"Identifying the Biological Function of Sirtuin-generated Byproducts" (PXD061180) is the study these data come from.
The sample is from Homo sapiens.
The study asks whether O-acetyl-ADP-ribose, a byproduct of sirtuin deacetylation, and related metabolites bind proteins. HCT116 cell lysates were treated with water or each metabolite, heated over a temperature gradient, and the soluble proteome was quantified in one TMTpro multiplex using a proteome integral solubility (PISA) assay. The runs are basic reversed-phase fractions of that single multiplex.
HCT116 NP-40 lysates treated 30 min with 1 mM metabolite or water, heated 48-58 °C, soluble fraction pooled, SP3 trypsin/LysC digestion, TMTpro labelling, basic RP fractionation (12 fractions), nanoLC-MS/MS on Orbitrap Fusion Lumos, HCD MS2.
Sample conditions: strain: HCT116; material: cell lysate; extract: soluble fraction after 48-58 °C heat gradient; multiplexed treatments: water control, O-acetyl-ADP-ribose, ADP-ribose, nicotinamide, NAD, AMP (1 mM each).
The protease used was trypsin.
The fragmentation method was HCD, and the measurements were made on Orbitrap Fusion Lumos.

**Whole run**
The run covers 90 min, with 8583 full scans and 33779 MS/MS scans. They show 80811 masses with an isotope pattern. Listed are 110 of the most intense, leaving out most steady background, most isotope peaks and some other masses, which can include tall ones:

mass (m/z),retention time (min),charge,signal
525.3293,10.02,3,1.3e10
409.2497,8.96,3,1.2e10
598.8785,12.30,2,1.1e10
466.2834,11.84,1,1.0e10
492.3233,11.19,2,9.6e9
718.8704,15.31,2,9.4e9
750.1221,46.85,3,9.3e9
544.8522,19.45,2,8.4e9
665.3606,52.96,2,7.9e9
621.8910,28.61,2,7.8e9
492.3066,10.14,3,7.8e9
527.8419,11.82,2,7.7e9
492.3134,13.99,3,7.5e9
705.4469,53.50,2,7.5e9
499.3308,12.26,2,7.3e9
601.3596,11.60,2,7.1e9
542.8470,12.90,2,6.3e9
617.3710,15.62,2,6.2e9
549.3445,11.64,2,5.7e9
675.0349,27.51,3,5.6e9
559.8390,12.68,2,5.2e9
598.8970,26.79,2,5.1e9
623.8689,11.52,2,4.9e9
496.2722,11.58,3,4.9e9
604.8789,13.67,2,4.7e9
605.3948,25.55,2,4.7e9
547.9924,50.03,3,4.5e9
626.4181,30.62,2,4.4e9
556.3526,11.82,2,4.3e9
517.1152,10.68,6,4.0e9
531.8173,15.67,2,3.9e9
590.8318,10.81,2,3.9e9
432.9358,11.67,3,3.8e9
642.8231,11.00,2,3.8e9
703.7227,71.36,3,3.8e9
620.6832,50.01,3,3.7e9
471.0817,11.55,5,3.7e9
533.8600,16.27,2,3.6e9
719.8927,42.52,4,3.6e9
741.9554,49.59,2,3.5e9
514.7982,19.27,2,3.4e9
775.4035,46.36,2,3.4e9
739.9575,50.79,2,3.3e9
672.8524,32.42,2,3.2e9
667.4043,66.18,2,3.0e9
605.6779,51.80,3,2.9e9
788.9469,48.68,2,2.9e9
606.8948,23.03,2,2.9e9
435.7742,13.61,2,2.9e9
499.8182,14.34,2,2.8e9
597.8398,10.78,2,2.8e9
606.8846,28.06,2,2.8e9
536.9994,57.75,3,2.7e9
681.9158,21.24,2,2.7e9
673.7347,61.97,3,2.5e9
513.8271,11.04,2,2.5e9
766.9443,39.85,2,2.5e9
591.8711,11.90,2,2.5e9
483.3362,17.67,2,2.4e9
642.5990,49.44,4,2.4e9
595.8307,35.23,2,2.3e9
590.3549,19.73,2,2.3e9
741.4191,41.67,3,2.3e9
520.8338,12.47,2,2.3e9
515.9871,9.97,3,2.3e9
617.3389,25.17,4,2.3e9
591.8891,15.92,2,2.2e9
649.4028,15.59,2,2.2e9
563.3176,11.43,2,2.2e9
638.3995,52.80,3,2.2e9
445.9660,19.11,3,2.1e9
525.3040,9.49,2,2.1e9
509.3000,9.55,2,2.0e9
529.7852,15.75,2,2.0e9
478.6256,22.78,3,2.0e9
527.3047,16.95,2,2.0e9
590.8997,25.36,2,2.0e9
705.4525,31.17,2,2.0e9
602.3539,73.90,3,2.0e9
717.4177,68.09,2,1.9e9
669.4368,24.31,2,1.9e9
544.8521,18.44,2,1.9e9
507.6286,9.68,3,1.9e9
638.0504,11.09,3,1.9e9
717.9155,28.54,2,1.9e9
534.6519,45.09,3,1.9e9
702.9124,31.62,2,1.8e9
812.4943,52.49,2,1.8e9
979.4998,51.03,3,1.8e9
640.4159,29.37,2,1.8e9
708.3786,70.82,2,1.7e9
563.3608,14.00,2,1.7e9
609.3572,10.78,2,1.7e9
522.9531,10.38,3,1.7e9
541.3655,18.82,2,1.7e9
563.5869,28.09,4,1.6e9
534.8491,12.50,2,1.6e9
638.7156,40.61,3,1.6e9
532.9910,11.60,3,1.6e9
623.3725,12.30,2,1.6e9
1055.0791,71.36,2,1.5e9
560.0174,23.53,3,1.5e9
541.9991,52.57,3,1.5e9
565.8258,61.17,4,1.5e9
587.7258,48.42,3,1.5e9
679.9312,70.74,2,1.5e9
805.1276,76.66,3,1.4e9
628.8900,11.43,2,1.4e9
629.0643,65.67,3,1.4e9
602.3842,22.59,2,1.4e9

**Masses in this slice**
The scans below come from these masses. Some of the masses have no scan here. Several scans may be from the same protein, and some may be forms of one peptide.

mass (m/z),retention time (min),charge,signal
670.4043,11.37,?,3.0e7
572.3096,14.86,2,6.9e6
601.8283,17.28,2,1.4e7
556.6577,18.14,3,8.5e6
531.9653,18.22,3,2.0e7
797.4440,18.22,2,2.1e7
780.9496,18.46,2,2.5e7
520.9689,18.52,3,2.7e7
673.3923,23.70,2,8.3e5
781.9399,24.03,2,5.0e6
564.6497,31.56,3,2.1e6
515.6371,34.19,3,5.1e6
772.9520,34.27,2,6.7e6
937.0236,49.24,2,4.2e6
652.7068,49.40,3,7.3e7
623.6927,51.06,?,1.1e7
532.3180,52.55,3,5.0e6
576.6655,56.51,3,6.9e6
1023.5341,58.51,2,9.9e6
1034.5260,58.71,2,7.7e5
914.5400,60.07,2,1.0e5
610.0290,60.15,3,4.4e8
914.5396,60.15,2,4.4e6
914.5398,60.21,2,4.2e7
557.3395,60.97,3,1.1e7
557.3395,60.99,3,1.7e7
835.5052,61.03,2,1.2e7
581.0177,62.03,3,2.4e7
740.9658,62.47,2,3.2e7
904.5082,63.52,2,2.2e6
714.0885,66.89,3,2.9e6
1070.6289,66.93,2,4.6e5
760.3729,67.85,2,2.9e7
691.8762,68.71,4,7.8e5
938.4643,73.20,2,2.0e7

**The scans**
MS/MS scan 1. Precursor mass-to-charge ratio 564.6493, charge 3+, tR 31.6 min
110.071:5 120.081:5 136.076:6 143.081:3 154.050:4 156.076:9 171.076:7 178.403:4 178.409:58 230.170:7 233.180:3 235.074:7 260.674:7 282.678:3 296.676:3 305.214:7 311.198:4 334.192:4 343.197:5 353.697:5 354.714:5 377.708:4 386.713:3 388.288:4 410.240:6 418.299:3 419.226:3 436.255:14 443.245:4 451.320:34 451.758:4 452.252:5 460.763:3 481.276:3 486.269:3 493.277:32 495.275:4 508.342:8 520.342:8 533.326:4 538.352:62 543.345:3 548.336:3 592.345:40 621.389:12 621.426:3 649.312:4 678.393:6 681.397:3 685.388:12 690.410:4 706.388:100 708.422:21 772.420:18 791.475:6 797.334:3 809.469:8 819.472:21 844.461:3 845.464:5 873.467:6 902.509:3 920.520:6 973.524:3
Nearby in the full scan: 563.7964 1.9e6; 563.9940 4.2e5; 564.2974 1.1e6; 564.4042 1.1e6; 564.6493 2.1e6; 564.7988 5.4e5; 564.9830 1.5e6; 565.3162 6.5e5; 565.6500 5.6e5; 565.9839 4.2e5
Top candidate: [TMTpro]-MGVNLTSM[Oxidation]SK[TMTpro] 0.99
From: Proliferating cell nuclear antigen (PCNA, P12004)
Peak labels: 451.320 is y(1), 538.352 is y(2), 685.388 is y(3), 343.197 is y(3)(2+), 772.420 is y(4), 386.713 is y(4)(2+), 873.467 is y(5), 436.255 is b(1), 493.277 is b(2), 592.345 is b(3), 706.388 is b(4), 819.472 is b(5), 920.520 is b(6), 520.342 is y(2)-H2O, 260.674 is y(2)-H2O(2+), 621.389 is y(3)-CH4SO, 311.198 is y(3)-CH4SO(2+), 334.192 is y(3)-H2O(2+), 708.422 is y(4)-CH4SO, 354.714 is y(4)-CH4SO(2+), 377.708 is y(4)-H2O(2+), 809.469 is y(5)-CH4SO, 902.509 is b(6)-H2O, 678.393 is a(4), 791.475 is a(5), 235.074 is int SM[Oxidation], 305.214 is tag ion

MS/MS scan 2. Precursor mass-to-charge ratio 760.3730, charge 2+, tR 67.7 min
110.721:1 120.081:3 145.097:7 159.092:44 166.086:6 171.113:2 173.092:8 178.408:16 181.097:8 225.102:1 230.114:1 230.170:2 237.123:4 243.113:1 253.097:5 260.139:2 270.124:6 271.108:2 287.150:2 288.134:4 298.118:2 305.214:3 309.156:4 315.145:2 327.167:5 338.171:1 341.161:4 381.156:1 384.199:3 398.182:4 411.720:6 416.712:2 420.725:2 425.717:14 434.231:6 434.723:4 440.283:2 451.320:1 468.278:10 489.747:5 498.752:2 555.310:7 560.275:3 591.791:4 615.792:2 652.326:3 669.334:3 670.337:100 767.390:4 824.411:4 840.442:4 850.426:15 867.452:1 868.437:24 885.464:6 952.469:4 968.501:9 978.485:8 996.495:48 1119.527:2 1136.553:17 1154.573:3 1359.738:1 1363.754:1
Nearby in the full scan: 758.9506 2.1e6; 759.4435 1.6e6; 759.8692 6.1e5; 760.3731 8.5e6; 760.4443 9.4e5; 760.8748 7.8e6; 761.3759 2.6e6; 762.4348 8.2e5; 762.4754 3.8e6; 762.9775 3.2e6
Top candidate: [TMTpro]-YSDPTQWTAF 0.99
From: Suppressor of tumorigenicity 14 protein (ST14, Q9Y5Y6)
Peak labels: 166.086 is y(1), 237.123 is y(2), 338.171 is y(3), 468.278 is b(1), 555.310 is b(2), 670.337 is b(3), 767.390 is b(4), 868.437 is b(5), 996.495 is b(6), 652.326 is b(3)-H2O, 978.485 is b(6)-H2O, 440.283 is a(1), 840.442 is a(5), 968.501 is a(6), 145.097 is int TA-CO, 173.092 is int TA, 230.114 is int TQ, 260.139 is int WT-CO, 270.124 is int WT-H2O, 287.150 is int QW-CO, 288.134 is int WT, 309.156 is int PTQ-H2O, 315.145 is int QW, 327.167 is int PTQ, 120.081 is immonium F, 159.092 is immonium W, 305.214 is tag ion

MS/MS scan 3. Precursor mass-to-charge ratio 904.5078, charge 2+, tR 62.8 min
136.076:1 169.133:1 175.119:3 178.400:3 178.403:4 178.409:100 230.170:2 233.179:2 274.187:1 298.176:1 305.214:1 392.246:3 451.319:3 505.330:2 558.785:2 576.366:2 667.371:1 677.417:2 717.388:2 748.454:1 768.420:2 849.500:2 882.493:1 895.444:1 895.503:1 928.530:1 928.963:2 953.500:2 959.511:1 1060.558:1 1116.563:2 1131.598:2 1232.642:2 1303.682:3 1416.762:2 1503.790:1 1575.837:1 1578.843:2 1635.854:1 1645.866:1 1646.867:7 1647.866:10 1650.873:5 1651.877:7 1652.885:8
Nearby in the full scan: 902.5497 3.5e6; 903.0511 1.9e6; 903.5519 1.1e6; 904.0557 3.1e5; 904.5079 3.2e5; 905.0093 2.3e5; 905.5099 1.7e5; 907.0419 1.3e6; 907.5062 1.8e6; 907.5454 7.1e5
Top candidate: [TMTpro]-SLATATLESVVQER 0.90
From: DNA-directed RNA polymerase III subunit RPC3 (POLR3C, Q9BUI4)
Peak labels: 175.119 is y(1), 717.388 is y(6), 959.511 is y(8), 1060.558 is y(9), 1131.598 is y(10), 1232.642 is y(11), 1303.682 is y(12), 1416.762 is y(13), 392.246 is b(1), 505.330 is b(2), 576.366 is b(3), 677.417 is b(4), 748.454 is b(5), 849.500 is b(6), 895.503 is parent-H2O(2+), 305.214 is tag ion

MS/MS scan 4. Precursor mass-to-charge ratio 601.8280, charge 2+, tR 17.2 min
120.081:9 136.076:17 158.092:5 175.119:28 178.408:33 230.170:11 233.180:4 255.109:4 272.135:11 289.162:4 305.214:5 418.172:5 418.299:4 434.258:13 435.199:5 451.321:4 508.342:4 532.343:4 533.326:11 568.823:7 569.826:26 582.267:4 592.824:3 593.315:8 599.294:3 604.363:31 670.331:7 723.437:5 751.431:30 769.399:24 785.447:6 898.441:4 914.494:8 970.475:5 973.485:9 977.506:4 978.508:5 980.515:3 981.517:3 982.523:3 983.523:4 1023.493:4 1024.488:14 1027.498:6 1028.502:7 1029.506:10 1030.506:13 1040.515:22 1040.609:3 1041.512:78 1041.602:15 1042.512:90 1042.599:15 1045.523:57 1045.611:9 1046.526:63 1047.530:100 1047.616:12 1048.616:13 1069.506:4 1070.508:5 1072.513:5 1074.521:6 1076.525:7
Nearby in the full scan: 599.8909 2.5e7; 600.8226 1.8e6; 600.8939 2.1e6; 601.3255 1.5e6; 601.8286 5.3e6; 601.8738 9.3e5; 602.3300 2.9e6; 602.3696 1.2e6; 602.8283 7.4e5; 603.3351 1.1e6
Top candidate: [TMTpro]-EVAFYNR 0.99
From: Cytoplasmic tRNA 2-thiolation protein 2 (CTU2, Q2VPK5)
Peak labels: 175.119 is y(1), 289.162 is y(2), 599.294 is y(4), 670.331 is y(5), 769.399 is y(6), 434.258 is b(1), 533.326 is b(2), 604.363 is b(3), 751.431 is b(4), 914.494 is b(5), 158.092 is y(1)-NH3, 272.135 is y(2)-NH3, 435.199 is y(3)-NH3, 582.267 is y(4)-NH3, 723.437 is a(4), 592.824 is parent-H2O(2+), 593.315 is parent-NH3(2+), 120.081 is immonium F, 136.076 is immonium Y, 305.214 is tag ion

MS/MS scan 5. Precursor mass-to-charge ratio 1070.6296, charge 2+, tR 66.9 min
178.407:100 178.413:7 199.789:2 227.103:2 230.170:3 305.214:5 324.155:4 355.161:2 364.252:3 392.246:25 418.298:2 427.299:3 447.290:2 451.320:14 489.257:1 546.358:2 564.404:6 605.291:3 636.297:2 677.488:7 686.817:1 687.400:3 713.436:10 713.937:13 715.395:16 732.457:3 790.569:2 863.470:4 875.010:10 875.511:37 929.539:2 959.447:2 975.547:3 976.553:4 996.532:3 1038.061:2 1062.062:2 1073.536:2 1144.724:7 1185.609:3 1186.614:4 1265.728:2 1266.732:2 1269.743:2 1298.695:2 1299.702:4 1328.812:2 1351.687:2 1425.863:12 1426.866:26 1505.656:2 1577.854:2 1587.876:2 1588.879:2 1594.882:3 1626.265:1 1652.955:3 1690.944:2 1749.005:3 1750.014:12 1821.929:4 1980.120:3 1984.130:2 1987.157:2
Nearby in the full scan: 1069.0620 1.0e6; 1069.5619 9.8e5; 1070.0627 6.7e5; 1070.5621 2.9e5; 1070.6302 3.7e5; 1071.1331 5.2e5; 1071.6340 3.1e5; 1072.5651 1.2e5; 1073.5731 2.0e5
Top candidate: [TMTpro]-SPPEPPSPQEILIK[TMTpro] 0.99
From: Protein FAM171A2 (FAM171A2, A8MVW0)
Peak labels: 451.320 is y(1), 564.404 is y(2), 677.488 is y(3), 790.569 is y(4), 1144.724 is y(7), 1328.812 is y(9), 1425.863 is y(10), 713.436 is y(10)(2+), 1749.005 is y(13), 875.010 is y(13)(2+), 392.246 is b(1), 715.395 is b(4), 996.532 is b(7), 364.252 is a(1), 687.400 is a(4), 324.155 is int PPE, 355.161 is int PQE, 605.291 is int PPEPPS, 636.297 is int PPSPQE, 305.214 is tag ion, 713.937 is y(10)(2+) M+1

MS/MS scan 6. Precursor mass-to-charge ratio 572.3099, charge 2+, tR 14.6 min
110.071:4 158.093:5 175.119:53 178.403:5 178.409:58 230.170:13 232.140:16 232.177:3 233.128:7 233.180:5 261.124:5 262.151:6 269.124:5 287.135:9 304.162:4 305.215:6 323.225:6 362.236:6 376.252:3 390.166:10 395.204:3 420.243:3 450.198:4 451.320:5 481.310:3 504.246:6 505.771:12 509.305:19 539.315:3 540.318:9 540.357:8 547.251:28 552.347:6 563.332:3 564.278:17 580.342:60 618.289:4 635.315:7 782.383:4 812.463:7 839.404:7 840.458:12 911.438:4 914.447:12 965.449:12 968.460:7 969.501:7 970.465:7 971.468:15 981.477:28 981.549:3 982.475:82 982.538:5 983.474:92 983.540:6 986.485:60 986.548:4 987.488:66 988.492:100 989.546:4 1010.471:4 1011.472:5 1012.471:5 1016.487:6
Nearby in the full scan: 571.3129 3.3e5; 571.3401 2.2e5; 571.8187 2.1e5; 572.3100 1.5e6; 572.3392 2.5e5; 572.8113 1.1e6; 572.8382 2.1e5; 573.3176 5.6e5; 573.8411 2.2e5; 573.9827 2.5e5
Top candidate: [TMTpro]-GFAPYER 0.98
From: Large ribosomal subunit protein eL36 (RPL36, Q9Y3U8)
Peak labels: 175.119 is y(1), 304.162 is y(2), 564.278 is y(4), 635.315 is y(5), 782.383 is y(6), 362.236 is b(1), 509.305 is b(2), 580.342 is b(3), 840.458 is b(5), 969.501 is b(6), 158.093 is y(1)-NH3, 287.135 is y(2)-NH3, 450.198 is y(3)-NH3, 547.251 is y(4)-NH3, 618.289 is y(5)-NH3, 481.310 is a(2), 552.347 is a(3), 812.463 is a(5), 390.166 is int PYE, 305.215 is tag ion

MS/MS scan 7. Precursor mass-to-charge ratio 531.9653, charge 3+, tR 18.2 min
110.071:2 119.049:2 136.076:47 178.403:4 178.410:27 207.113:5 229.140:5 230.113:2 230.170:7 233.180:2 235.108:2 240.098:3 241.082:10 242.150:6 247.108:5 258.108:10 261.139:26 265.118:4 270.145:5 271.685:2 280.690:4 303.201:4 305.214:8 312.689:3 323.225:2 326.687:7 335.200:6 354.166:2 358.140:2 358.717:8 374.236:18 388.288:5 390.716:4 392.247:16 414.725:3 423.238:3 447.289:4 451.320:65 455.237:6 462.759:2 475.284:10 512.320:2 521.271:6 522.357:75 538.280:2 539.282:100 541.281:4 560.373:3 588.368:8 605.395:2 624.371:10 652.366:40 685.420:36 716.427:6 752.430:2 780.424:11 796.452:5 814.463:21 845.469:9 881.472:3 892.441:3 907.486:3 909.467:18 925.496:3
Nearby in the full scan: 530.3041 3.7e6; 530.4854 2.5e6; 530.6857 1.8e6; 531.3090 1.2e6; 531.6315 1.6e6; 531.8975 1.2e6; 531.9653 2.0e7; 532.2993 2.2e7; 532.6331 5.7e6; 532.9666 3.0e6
Top candidate: [TMTpro]-SM[Oxidation]LQEYAK[TMTpro] 0.99
From: Exportin-2 (CSE1L, P55060)
Peak labels: 451.320 is y(1), 522.357 is y(2), 685.420 is y(3), 814.463 is y(4), 392.247 is b(1), 539.282 is b(2), 652.366 is b(3), 780.424 is b(4), 909.467 is b(5), 796.452 is y(4)-H2O, 925.496 is y(5)-NH3, 462.759 is y(5)-H2O(2+), 475.284 is b(2)-CH4SO, 521.271 is b(2)-H2O, 588.368 is b(3)-CH4SO, 716.427 is b(4)-CH4SO, 845.469 is b(5)-CH4SO, 892.441 is b(5)-NH3, 624.371 is a(3), 752.430 is a(4), 881.472 is a(5), 207.113 is int YA-CO, 230.113 is int QE-CO, 235.108 is int YA, 240.098 is int QE-H2O, 242.150 is int LQ, 258.108 is int QE, 136.076 is immonium Y, 305.214 is tag ion

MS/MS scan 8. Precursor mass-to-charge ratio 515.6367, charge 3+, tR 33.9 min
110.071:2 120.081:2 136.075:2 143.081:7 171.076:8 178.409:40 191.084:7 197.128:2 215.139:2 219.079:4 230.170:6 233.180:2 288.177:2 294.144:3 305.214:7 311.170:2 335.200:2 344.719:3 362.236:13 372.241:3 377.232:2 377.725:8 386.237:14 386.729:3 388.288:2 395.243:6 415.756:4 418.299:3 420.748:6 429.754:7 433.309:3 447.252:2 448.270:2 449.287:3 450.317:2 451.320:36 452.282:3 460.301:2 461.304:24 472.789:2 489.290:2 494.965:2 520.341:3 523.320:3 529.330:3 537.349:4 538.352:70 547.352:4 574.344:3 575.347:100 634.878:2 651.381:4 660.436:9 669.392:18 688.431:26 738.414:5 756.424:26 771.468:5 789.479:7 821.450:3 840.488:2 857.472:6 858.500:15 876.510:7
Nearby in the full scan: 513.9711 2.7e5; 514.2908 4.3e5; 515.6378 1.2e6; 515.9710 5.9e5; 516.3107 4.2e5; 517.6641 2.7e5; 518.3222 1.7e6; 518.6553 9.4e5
Top candidate: [TMTpro]-GVNLTSMSK[TMTpro] 0.99
From: Proliferating cell nuclear antigen (PCNA, P12004)
Peak labels: 451.320 is y(1), 538.352 is y(2), 669.392 is y(3), 335.200 is y(3)(2+), 756.424 is y(4), 857.472 is y(5), 362.236 is b(1), 461.304 is b(2), 575.347 is b(3), 688.431 is b(4), 789.479 is b(5), 876.510 is b(6), 520.341 is y(2)-H2O, 651.381 is y(3)-H2O, 738.414 is y(4)-H2O, 771.468 is b(5)-H2O, 858.500 is b(6)-H2O, 433.309 is a(2), 547.352 is a(3), 660.436 is a(4), 191.084 is int SM-CO, 197.128 is int LT-H2O, 215.139 is int LT, 219.079 is int SM, 305.214 is tag ion

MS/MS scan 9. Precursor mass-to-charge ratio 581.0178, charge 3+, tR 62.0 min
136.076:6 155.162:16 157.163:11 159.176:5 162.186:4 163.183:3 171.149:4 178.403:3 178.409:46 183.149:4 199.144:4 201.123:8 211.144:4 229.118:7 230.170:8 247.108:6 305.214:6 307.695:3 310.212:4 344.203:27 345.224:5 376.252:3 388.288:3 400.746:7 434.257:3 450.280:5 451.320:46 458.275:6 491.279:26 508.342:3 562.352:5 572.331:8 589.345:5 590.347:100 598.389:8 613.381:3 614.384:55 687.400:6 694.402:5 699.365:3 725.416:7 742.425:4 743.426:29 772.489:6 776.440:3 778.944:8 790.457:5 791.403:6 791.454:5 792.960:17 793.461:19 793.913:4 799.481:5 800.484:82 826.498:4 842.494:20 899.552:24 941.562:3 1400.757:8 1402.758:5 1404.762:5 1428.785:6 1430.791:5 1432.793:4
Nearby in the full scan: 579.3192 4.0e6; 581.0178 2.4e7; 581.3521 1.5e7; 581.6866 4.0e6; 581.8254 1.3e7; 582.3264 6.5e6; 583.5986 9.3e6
Top candidate: [TMTpro]-ADVPLVVEYK[TMTpro] 0.99
From: Proliferating cell nuclear antigen (PCNA, P12004)
Peak labels: 451.320 is y(1), 614.384 is y(2), 307.695 is y(2)(2+), 743.426 is y(3), 842.494 is y(4), 941.562 is y(5), 376.252 is b(1), 491.279 is b(2), 590.347 is b(3), 687.400 is b(4), 800.484 is b(5), 899.552 is b(6), 725.416 is y(3)-H2O, 572.331 is b(3)-H2O, 562.352 is a(3), 772.489 is a(5), 171.149 is int VV-CO, 183.149 is int PL-CO, 199.144 is int VV, 201.123 is int VE-CO, 211.144 is int PL, 229.118 is int VE, 310.212 is int VPL, 136.076 is immonium Y, 305.214 is tag ion

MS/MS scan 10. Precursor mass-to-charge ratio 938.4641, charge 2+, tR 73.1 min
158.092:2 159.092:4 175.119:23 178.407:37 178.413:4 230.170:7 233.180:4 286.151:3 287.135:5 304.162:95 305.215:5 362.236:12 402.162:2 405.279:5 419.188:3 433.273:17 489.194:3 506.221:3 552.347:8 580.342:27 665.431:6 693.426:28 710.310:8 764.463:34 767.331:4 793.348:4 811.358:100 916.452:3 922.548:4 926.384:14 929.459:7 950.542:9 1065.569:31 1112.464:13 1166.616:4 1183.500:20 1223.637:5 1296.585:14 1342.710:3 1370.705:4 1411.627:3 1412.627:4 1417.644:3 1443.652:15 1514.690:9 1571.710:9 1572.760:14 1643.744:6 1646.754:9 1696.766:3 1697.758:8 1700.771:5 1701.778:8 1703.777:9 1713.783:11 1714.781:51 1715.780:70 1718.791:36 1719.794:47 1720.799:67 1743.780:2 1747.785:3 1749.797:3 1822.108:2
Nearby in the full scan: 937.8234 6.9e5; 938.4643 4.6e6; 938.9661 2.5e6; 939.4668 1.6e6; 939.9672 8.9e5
Top candidate: [TMTpro]-GAFLAWDTGFSDER 0.99
From: Cytoplasmic tRNA 2-thiolation protein 2 (CTU2, Q2VPK5)
Peak labels: 175.119 is y(1), 304.162 is y(2), 419.188 is y(3), 506.221 is y(4), 710.310 is y(6), 811.358 is y(7), 926.384 is y(8), 1112.464 is y(9), 1183.500 is y(10), 1296.585 is y(11), 1443.652 is y(12), 1514.690 is y(13), 362.236 is b(1), 433.273 is b(2), 580.342 is b(3), 693.426 is b(4), 764.463 is b(5), 950.542 is b(6), 1065.569 is b(7), 1166.616 is b(8), 1223.637 is b(9), 1370.705 is b(10), 1572.760 is b(12), 158.092 is y(1)-NH3, 286.151 is y(2)-H2O, 287.135 is y(2)-NH3, 402.162 is y(3)-NH3, 489.194 is y(4)-NH3, 793.348 is y(7)-H2O, 405.279 is a(2), 552.347 is a(3), 665.431 is a(4), 922.548 is a(6), 1342.710 is a(10), 929.459 is parent-H2O(2+), 159.092 is immonium W, 305.215 is tag ion

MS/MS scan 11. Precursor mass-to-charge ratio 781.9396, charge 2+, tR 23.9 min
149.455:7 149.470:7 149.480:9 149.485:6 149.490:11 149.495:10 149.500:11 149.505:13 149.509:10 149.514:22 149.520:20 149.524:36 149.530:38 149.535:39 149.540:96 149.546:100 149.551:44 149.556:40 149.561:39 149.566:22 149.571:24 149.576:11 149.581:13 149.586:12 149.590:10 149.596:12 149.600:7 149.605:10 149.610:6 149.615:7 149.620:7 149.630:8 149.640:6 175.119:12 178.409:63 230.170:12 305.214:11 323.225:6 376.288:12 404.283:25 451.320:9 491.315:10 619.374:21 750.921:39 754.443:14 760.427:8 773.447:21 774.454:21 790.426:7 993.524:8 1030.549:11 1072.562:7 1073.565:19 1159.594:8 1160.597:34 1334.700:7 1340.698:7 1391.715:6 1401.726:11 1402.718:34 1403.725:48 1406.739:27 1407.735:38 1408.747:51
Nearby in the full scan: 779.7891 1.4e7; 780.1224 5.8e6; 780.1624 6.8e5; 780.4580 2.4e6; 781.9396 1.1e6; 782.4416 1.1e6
Top candidate: [TMTpro]-VSPSDTTPLVSR 0.90
From: Chromodomain-helicase-DNA-binding protein 8 (CHD8, Q9HCK8)
Peak labels: 175.119 is y(1), 773.447 is y(7), 1072.562 is y(10), 1159.594 is y(11), 404.283 is b(1), 491.315 is b(2), 790.426 is b(5), 376.288 is a(1), 305.214 is tag ion

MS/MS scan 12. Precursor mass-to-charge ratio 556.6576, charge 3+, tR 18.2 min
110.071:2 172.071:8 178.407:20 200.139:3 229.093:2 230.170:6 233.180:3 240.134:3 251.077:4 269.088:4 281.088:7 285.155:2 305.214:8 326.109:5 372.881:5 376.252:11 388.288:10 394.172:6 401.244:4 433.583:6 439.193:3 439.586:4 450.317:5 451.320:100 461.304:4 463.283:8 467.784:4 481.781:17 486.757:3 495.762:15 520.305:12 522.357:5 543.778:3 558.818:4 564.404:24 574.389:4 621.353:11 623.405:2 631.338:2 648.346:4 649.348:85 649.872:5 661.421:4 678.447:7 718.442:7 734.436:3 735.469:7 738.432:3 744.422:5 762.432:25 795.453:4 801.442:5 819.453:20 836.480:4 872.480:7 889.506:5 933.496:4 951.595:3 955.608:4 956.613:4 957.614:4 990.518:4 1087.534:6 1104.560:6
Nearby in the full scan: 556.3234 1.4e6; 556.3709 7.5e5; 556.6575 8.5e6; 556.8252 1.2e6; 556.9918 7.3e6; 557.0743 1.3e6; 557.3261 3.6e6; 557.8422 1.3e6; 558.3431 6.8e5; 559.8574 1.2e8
Top candidate: [TMTpro]-ASGELGNGNIK[TMTpro] 0.99
From: Proliferating cell nuclear antigen (PCNA, P12004)
Peak labels: 451.320 is y(1), 564.404 is y(2), 678.447 is y(3), 735.469 is y(4), 376.252 is b(1), 463.283 is b(2), 520.305 is b(3), 649.348 is b(4), 762.432 is b(5), 819.453 is b(6), 933.496 is b(7), 990.518 is b(8), 1104.560 is b(9), 661.421 is y(3)-NH3, 718.442 is y(4)-NH3, 889.506 is y(6)-NH3, 631.338 is b(4)-H2O, 744.422 is b(5)-H2O, 801.442 is b(6)-H2O, 1087.534 is b(9)-NH3, 621.353 is a(4), 734.436 is a(5), 172.071 is int GN, 229.093 is int GNG, 285.155 is int LGN, 305.214 is tag ion

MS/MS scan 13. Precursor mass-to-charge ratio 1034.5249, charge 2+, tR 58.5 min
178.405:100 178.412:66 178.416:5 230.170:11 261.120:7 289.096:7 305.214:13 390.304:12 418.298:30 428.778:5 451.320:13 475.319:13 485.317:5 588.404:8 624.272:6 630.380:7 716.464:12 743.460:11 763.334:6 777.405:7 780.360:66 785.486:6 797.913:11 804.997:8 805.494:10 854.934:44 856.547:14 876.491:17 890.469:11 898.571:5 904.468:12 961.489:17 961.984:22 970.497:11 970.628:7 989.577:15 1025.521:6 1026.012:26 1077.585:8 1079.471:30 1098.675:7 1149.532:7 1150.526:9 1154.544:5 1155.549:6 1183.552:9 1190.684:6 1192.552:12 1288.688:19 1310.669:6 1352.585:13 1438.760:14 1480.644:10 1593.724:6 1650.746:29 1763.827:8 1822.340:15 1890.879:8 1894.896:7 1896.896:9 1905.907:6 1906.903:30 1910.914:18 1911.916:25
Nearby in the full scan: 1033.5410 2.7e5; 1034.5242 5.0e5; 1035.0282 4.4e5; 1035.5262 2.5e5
Top candidate: none found

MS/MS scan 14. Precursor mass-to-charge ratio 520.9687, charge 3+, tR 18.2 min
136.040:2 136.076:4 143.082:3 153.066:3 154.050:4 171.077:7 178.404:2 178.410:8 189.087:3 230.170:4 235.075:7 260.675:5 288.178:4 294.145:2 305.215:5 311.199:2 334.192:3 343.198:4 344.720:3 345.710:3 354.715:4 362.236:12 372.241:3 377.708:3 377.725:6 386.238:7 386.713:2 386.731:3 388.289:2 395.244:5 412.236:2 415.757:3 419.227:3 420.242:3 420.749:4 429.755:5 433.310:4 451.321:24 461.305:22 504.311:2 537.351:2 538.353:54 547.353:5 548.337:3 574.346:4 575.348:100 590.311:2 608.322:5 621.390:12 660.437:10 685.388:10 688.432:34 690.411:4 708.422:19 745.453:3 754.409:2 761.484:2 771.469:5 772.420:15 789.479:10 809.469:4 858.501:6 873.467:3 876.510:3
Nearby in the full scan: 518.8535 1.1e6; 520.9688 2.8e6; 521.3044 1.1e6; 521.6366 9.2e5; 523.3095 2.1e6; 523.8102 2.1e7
Against scan 8, this peptide measures about 16.00 Da heavier. The peaks in common include that scan's b(1), b(2), b(3), b(4), b(5), b(6), y(1) and y(2). Shifted by that mass, divided by the ion's charge: that scan's y(3) to 685.388, y(3)(2+) to 343.198, y(4) to 772.420, y(5) to 873.467.
Top candidate: [TMTpro]-GVNLTSM[Oxidation]SK[TMTpro] 0.99
From: Proliferating cell nuclear antigen (PCNA, P12004)
Peak labels: 451.321 is y(1), 538.353 is y(2), 685.388 is y(3), 343.198 is y(3)(2+), 772.420 is y(4), 386.713 is y(4)(2+), 873.467 is y(5), 362.236 is b(1), 461.305 is b(2), 575.348 is b(3), 688.432 is b(4), 789.479 is b(5), 876.510 is b(6), 260.675 is y(2)-H2O(2+), 621.390 is y(3)-CH4SO, 311.199 is y(3)-CH4SO(2+), 334.192 is y(3)-H2O(2+), 708.422 is y(4)-CH4SO, 754.409 is y(4)-H2O, 354.715 is y(4)-CH4SO(2+), 377.708 is y(4)-H2O(2+), 809.469 is y(5)-CH4SO, 771.469 is b(5)-H2O, 858.501 is b(6)-H2O, 433.310 is a(2), 547.353 is a(3), 660.437 is a(4), 761.484 is a(5), 171.077 is int TS-H2O, 189.087 is int TS, 235.075 is int SM[Oxidation], 305.215 is tag ion

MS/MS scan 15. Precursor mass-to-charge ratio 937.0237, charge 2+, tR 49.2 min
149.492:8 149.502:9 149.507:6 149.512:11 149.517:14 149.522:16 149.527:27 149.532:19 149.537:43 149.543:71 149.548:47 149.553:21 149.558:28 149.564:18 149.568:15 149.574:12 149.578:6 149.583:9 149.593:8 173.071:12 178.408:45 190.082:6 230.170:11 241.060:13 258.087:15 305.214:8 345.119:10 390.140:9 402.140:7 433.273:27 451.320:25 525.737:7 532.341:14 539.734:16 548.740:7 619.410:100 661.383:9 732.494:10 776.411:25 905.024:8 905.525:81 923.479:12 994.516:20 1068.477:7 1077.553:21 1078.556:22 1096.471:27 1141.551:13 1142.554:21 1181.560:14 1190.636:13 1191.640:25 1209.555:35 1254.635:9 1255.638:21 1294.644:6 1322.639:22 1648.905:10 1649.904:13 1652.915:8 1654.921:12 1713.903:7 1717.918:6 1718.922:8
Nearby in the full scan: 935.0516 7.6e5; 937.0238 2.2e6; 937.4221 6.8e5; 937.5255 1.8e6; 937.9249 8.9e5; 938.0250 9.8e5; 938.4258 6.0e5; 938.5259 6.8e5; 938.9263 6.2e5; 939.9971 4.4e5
Top candidate: [TMTpro]-QVEDFAM[Oxidation]IPAK[TMTpro] 0.99
From: DNA-directed RNA polymerase III subunit RPC3 (POLR3C, Q9BUI4)
Peak labels: 451.320 is y(1), 619.410 is y(3), 732.494 is y(4), 433.273 is b(1), 532.341 is b(2), 661.383 is b(3), 776.411 is b(4), 923.479 is b(5), 994.516 is b(6), 1141.551 is b(7), 1254.635 is b(8), 1077.553 is b(7)-CH4SO, 1190.636 is b(8)-CH4SO, 905.024 is parent-CH4SO(2+), 305.214 is tag ion, 1078.556 is b(7)-CH4SO M+1

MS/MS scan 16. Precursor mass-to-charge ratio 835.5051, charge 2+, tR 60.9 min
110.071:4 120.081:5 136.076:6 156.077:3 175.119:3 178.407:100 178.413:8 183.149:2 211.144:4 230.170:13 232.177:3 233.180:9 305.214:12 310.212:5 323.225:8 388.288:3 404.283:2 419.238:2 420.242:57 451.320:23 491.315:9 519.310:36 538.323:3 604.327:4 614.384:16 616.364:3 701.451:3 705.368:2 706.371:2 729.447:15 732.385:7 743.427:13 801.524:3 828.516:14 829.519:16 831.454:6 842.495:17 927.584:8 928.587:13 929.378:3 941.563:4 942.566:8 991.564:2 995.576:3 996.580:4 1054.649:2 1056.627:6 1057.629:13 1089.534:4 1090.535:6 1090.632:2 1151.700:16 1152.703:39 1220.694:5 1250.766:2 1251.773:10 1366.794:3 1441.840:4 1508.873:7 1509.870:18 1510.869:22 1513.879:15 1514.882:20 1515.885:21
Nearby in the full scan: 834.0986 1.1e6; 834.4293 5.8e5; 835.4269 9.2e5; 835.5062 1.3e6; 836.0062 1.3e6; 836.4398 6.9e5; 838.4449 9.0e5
Compared with scan 9, this peptide measures about 71.04 Da lighter. Shared peaks include scan 9's y(1), y(2), y(3), y(4) and y(5). Moved by the same mass: that scan's b(2) to 420.242 (b(1) here), b(3) to 519.310 (b(2) here), b(4) to 616.364 (b(3) here), b(5) to 729.447 (b(4) here), b(6) to 828.516 (b(5) here).
Top candidate: [TMTpro]-DVPLVVEYK[TMTpro] 0.99
From: Proliferating cell nuclear antigen (PCNA, P12004)
Peak labels: 451.320 is y(1), 614.384 is y(2), 743.427 is y(3), 842.495 is y(4), 941.563 is y(5), 1054.649 is y(6), 1151.700 is y(7), 1250.766 is y(8), 420.242 is b(1), 519.310 is b(2), 616.364 is b(3), 729.447 is b(4), 828.516 is b(5), 927.584 is b(6), 1056.627 is b(7), 491.315 is a(2), 701.451 is a(4), 310.212 is int VPL, 538.323 is int PLVVE, 136.076 is immonium Y, 305.214 is tag ion

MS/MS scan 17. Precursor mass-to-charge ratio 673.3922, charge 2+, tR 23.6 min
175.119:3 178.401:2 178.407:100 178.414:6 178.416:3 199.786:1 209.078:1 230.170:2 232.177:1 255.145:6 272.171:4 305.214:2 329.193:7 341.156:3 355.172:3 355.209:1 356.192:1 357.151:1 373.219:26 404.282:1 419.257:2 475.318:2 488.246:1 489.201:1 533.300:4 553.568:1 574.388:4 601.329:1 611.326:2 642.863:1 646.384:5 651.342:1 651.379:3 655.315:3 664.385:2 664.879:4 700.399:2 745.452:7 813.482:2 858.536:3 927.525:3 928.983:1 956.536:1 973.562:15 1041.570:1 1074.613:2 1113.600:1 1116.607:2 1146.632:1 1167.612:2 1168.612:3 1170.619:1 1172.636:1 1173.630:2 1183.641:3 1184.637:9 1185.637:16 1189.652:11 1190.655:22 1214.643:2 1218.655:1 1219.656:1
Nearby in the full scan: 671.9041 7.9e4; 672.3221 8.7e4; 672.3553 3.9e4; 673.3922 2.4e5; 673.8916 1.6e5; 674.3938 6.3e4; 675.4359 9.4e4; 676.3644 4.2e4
Top candidate: [TMTpro]-NNLVIDTPR 0.99
From: Chromodomain-helicase-DNA-binding protein 8 (CHD8, Q9HCK8) (or a close relative)
Peak labels: 175.119 is y(1), 272.171 is y(2), 373.219 is y(3), 488.246 is y(4), 601.329 is y(5), 700.399 is y(6), 813.482 is y(7), 927.525 is y(8), 419.257 is b(1), 533.300 is b(2), 646.384 is b(3), 745.452 is b(4), 858.536 is b(5), 973.562 is b(6), 1074.613 is b(7), 255.145 is y(2)-NH3, 355.209 is y(3)-H2O, 356.192 is y(3)-NH3, 956.536 is b(6)-NH3, 664.385 is parent-H2O(2+), 664.879 is parent-NH3(2+), 305.214 is tag ion

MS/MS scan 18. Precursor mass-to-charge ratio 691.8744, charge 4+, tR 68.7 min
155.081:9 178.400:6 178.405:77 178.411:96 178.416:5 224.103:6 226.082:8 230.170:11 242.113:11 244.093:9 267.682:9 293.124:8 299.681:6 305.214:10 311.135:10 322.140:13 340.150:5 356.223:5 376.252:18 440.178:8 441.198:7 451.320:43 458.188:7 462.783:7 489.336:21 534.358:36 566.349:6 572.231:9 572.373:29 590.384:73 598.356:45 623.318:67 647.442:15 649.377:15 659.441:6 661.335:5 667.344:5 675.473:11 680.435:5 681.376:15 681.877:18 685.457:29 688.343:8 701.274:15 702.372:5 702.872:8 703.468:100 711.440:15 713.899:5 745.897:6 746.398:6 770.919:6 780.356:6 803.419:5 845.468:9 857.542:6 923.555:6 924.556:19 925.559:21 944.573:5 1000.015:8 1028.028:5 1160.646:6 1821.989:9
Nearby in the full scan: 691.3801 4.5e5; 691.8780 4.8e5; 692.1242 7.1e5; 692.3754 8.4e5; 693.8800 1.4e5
Top candidate: [TMTpro]-ALTLPGSSENEYIM[Oxidation]K[TMTpro]AIM[Oxidation]R 0.80; else other 0.20
From: Exportin-2 (CSE1L, P55060), if the peptide is right
Peak labels: 376.252 is b(1), 489.336 is b(2), 590.384 is b(3), 703.468 is b(4), 857.542 is b(6), 944.573 is b(7), 1160.646 is b(9), 572.373 is b(3)-H2O, 685.457 is b(4)-H2O, 675.473 is a(4), 224.103 is int PGS-H2O, 242.113 is int PGS, 458.188 is int PGSSE, 572.231 is int PGSSEN, 305.214 is tag ion

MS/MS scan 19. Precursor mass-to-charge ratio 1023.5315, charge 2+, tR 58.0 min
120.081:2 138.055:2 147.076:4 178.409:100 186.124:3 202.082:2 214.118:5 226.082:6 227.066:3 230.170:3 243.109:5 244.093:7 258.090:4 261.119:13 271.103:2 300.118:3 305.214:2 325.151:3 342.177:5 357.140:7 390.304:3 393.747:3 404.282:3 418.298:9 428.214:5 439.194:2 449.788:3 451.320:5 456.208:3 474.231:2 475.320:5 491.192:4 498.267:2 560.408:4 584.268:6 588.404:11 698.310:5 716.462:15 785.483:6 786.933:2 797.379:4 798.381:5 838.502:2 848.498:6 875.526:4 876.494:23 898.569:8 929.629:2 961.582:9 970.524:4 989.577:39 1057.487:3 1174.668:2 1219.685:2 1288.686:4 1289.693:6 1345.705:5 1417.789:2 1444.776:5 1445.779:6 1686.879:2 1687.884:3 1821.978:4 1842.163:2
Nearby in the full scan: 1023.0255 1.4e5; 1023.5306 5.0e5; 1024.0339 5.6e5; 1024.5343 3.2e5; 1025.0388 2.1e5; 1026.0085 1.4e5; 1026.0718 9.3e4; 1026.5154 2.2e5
Top candidate: [TMTpro]-LGLQC[Carbamidomethyl]LPSDGVQNVNQ 0.99
From: Reduced folate transporter (SLC19A1, P41440)
Peak labels: 147.076 is y(1), 261.119 is y(2), 474.231 is y(4), 1057.487 is y(10), 418.298 is b(1), 475.320 is b(2), 588.404 is b(3), 716.462 is b(4), 876.494 is b(5), 989.577 is b(6), 1288.686 is b(9), 1345.705 is b(10), 1444.776 is b(11), 1686.879 is b(13), 243.109 is y(2)-H2O, 244.093 is y(2)-NH3, 342.177 is y(3)-H2O, 390.304 is a(1), 560.408 is a(3), 848.498 is a(5), 961.582 is a(6), 300.118 is int PSD, 357.140 is int PSDG, 456.208 is int PSDGV, 584.268 is int PSDGVQ, 305.214 is tag ion, 1289.693 is b(9) M+1, 1445.779 is b(11) M+1, 1687.884 is b(13) M+1

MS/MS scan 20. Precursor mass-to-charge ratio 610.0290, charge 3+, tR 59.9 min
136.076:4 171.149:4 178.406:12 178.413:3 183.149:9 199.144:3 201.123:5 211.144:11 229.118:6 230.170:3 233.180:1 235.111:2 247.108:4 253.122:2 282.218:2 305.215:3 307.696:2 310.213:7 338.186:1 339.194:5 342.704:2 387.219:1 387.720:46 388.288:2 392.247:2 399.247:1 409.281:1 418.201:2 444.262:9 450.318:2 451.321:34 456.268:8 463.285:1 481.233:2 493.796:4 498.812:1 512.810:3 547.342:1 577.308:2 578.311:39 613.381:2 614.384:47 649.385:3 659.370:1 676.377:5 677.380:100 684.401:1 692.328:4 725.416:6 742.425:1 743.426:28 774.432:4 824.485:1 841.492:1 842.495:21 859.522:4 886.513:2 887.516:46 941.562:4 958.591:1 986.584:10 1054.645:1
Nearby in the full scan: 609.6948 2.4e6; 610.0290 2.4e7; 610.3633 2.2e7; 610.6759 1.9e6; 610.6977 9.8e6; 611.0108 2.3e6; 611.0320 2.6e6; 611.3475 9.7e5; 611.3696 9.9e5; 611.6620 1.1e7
Against scan 9, this peptide measures about 87.03 Da heavier. Recurring here: scan 9's y(1), y(2), y(2)(2+), y(3), y(4) and y(5). Shifted by that mass: scan 9's b(1) to 463.285 (b(2) here), b(2) to 578.311 (b(3) here), b(3) to 677.380 (b(4) here), b(4) to 774.432 (b(5) here), b(5) to 887.516 (b(6) here).
Top candidate: [TMTpro]-SADVPLVVEYK[TMTpro] 0.99
From: Proliferating cell nuclear antigen (PCNA, P12004)
Peak labels: 451.321 is y(1), 614.384 is y(2), 307.696 is y(2)(2+), 743.426 is y(3), 842.495 is y(4), 941.562 is y(5), 1054.645 is y(6), 392.247 is b(1), 463.285 is b(2), 578.311 is b(3), 677.380 is b(4), 774.432 is b(5), 887.516 is b(6), 986.584 is b(7), 725.416 is y(3)-H2O, 824.485 is y(4)-H2O, 659.370 is b(4)-H2O, 649.385 is a(4), 859.522 is a(6), 958.591 is a(7), 171.149 is int VV-CO, 183.149 is int PL-CO, 199.144 is int VV, 201.123 is int VE-CO, 211.144 is int PL, 229.118 is int VE, 310.213 is int VPL, 409.281 is int VPLV, 136.076 is immonium Y, 305.215 is tag ion

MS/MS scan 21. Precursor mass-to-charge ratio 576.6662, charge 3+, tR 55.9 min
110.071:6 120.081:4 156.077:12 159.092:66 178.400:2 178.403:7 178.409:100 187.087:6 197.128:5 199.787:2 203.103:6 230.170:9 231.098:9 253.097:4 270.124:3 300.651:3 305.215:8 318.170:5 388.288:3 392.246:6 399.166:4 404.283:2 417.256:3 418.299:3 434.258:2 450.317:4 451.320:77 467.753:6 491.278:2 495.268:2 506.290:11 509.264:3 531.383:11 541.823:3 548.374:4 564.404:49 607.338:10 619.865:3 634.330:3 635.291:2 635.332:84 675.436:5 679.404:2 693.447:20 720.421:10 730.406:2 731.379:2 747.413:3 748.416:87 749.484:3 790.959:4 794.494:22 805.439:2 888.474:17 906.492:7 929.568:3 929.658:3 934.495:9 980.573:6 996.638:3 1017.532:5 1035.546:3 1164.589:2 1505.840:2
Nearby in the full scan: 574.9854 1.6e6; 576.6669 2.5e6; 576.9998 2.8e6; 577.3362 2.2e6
Top candidate: [TMTpro]-SNELWTEIK[TMTpro] 0.99
From: Exportin-2 (CSE1L, P55060)
Peak labels: 451.320 is y(1), 564.404 is y(2), 693.447 is y(3), 794.494 is y(4), 980.573 is y(5), 392.246 is b(1), 506.290 is b(2), 635.332 is b(3), 748.416 is b(4), 934.495 is b(5), 1035.546 is b(6), 1164.589 is b(7), 675.436 is y(3)-H2O, 730.406 is b(4)-H2O, 1017.532 is b(6)-H2O, 607.338 is a(3), 720.421 is a(4), 203.103 is int TE-CO, 231.098 is int TE, 159.092 is immonium W, 305.215 is tag ion

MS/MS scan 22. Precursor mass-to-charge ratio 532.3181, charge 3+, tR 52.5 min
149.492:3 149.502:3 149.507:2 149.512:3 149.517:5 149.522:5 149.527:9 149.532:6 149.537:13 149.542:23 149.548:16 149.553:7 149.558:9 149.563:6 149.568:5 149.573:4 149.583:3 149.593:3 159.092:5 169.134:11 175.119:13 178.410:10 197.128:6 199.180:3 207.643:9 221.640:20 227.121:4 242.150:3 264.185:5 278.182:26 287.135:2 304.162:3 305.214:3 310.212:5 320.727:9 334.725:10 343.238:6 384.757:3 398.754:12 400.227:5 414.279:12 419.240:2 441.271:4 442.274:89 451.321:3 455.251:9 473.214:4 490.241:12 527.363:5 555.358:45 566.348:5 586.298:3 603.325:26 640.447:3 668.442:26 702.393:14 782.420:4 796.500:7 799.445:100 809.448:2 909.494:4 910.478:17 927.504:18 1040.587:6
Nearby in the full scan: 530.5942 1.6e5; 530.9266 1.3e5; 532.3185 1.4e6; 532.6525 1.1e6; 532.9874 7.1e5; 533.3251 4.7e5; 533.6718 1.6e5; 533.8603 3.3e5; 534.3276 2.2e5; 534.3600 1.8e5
Top candidate: [TMTpro]-HLLQPVLWER 0.99
From: Exportin-2 (CSE1L, P55060)
Peak labels: 175.119 is y(1), 304.162 is y(2), 490.241 is y(3), 603.325 is y(4), 702.393 is y(5), 799.445 is y(6), 400.227 is y(6)(2+), 927.504 is y(7), 1040.587 is y(8), 442.274 is b(1), 221.640 is b(1)(2+), 555.358 is b(2), 278.182 is b(2)(2+), 668.442 is b(3), 334.725 is b(3)(2+), 796.500 is b(4), 398.754 is b(4)(2+), 287.135 is y(2)-NH3, 473.214 is y(3)-NH3, 586.298 is y(4)-NH3, 782.420 is y(6)-NH3, 909.494 is y(7)-H2O, 910.478 is y(7)-NH3, 455.251 is y(7)-H2O(2+), 414.279 is a(1), 527.363 is a(2), 640.447 is a(3), 169.134 is int PV-CO, 197.128 is int PV, 242.150 is int LQ, 310.212 is int PVL, 159.092 is immonium W, 305.214 is tag ion

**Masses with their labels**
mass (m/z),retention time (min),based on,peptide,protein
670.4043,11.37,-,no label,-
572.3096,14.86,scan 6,[TMTpro]-GFAPYER,RPL36
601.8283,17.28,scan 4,[TMTpro]-EVAFYNR,CTU2
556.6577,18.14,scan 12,[TMTpro]-ASGELGNGNIK[TMTpro],PCNA
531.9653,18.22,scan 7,[TMTpro]-SM[Oxidation]LQEYAK[TMTpro],CSE1L
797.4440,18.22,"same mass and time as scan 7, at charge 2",[TMTpro]-SM[Oxidation]LQEYAK[TMTpro],CSE1L
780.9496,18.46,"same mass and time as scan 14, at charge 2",[TMTpro]-GVNLTSM[Oxidation]SK[TMTpro],PCNA
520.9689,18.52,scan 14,[TMTpro]-GVNLTSM[Oxidation]SK[TMTpro],PCNA
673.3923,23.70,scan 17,[TMTpro]-NNLVIDTPR,CHD8 (or a close relative)
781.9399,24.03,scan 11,[TMTpro]-VSPSDTTPLVSR,CHD8
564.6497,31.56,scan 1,[TMTpro]-MGVNLTSM[Oxidation]SK[TMTpro],PCNA
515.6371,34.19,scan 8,[TMTpro]-GVNLTSMSK[TMTpro],PCNA
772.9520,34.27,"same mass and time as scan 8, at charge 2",[TMTpro]-GVNLTSMSK[TMTpro],PCNA
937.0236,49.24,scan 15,[TMTpro]-QVEDFAM[Oxidation]IPAK[TMTpro],POLR3C
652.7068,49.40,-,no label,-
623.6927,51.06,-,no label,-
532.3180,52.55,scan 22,[TMTpro]-HLLQPVLWER,CSE1L
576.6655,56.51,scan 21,[TMTpro]-SNELWTEIK[TMTpro],CSE1L
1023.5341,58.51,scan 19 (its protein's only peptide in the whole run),[TMTpro]-LGLQC[Carbamidomethyl]LPSDGVQNVNQ,SLC19A1 (rests on one peptide)
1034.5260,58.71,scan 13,no label,-
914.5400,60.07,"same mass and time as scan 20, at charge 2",[TMTpro]-SADVPLVVEYK[TMTpro],PCNA
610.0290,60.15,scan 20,[TMTpro]-SADVPLVVEYK[TMTpro],PCNA
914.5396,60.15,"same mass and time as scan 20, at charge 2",[TMTpro]-SADVPLVVEYK[TMTpro],PCNA
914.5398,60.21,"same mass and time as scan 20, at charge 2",[TMTpro]-SADVPLVVEYK[TMTpro],PCNA
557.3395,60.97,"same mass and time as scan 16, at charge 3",[TMTpro]-DVPLVVEYK[TMTpro],PCNA
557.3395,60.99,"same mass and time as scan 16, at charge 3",[TMTpro]-DVPLVVEYK[TMTpro],PCNA
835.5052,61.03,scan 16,[TMTpro]-DVPLVVEYK[TMTpro],PCNA
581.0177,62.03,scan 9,[TMTpro]-ADVPLVVEYK[TMTpro],PCNA
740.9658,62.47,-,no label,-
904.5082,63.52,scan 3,[TMTpro]-SLATATLESVVQER,POLR3C
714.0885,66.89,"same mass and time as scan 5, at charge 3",[TMTpro]-SPPEPPSPQEILIK[TMTpro],FAM171A2
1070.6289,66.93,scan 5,[TMTpro]-SPPEPPSPQEILIK[TMTpro],FAM171A2
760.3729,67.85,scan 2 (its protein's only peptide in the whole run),[TMTpro]-YSDPTQWTAF,ST14 (rests on one peptide)
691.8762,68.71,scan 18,[TMTpro]-ALTLPGSSENEYIM[Oxidation]K[TMTpro]AIM[Oxidation]R (uncertain),"CSE1L, if the peptide is right"
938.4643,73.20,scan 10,[TMTpro]-GAFLAWDTGFSDER,CTU2

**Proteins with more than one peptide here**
- Scans 1, 8, 9, 12, 14, 16 and 20: 6 peptides of Proliferating cell nuclear antigen (PCNA, P12004). These scans cover residues 68-77, 171-181 and 230-240 of its 261 residues.
- Scans 3 and 15: 2 peptides of DNA-directed RNA polymerase III subunit RPC3 (POLR3C, Q9BUI4). These scans cover residues 344-357 and 379-389 of its 534 residues.
- Scans 4 and 10: 2 peptides of Cytoplasmic tRNA 2-thiolation protein 2 (CTU2, Q2VPK5). These scans cover residues 284-297 and 314-320 of its 515 residues.
- Scans 7, 21 and 22: 3 peptides of Exportin-2 (CSE1L, P55060). These scans cover residues 166-174, 411-418 and 688-697 of its 971 residues. Scan 18 may belong here too.
- Scans 11 and 17: 2 peptides of Chromodomain-helicase-DNA-binding protein 8 (CHD8, Q9HCK8). These scans cover residues 1392-1400 and 2045-2056 of its 2581 residues. 1 of the peptides could also come from a close relative.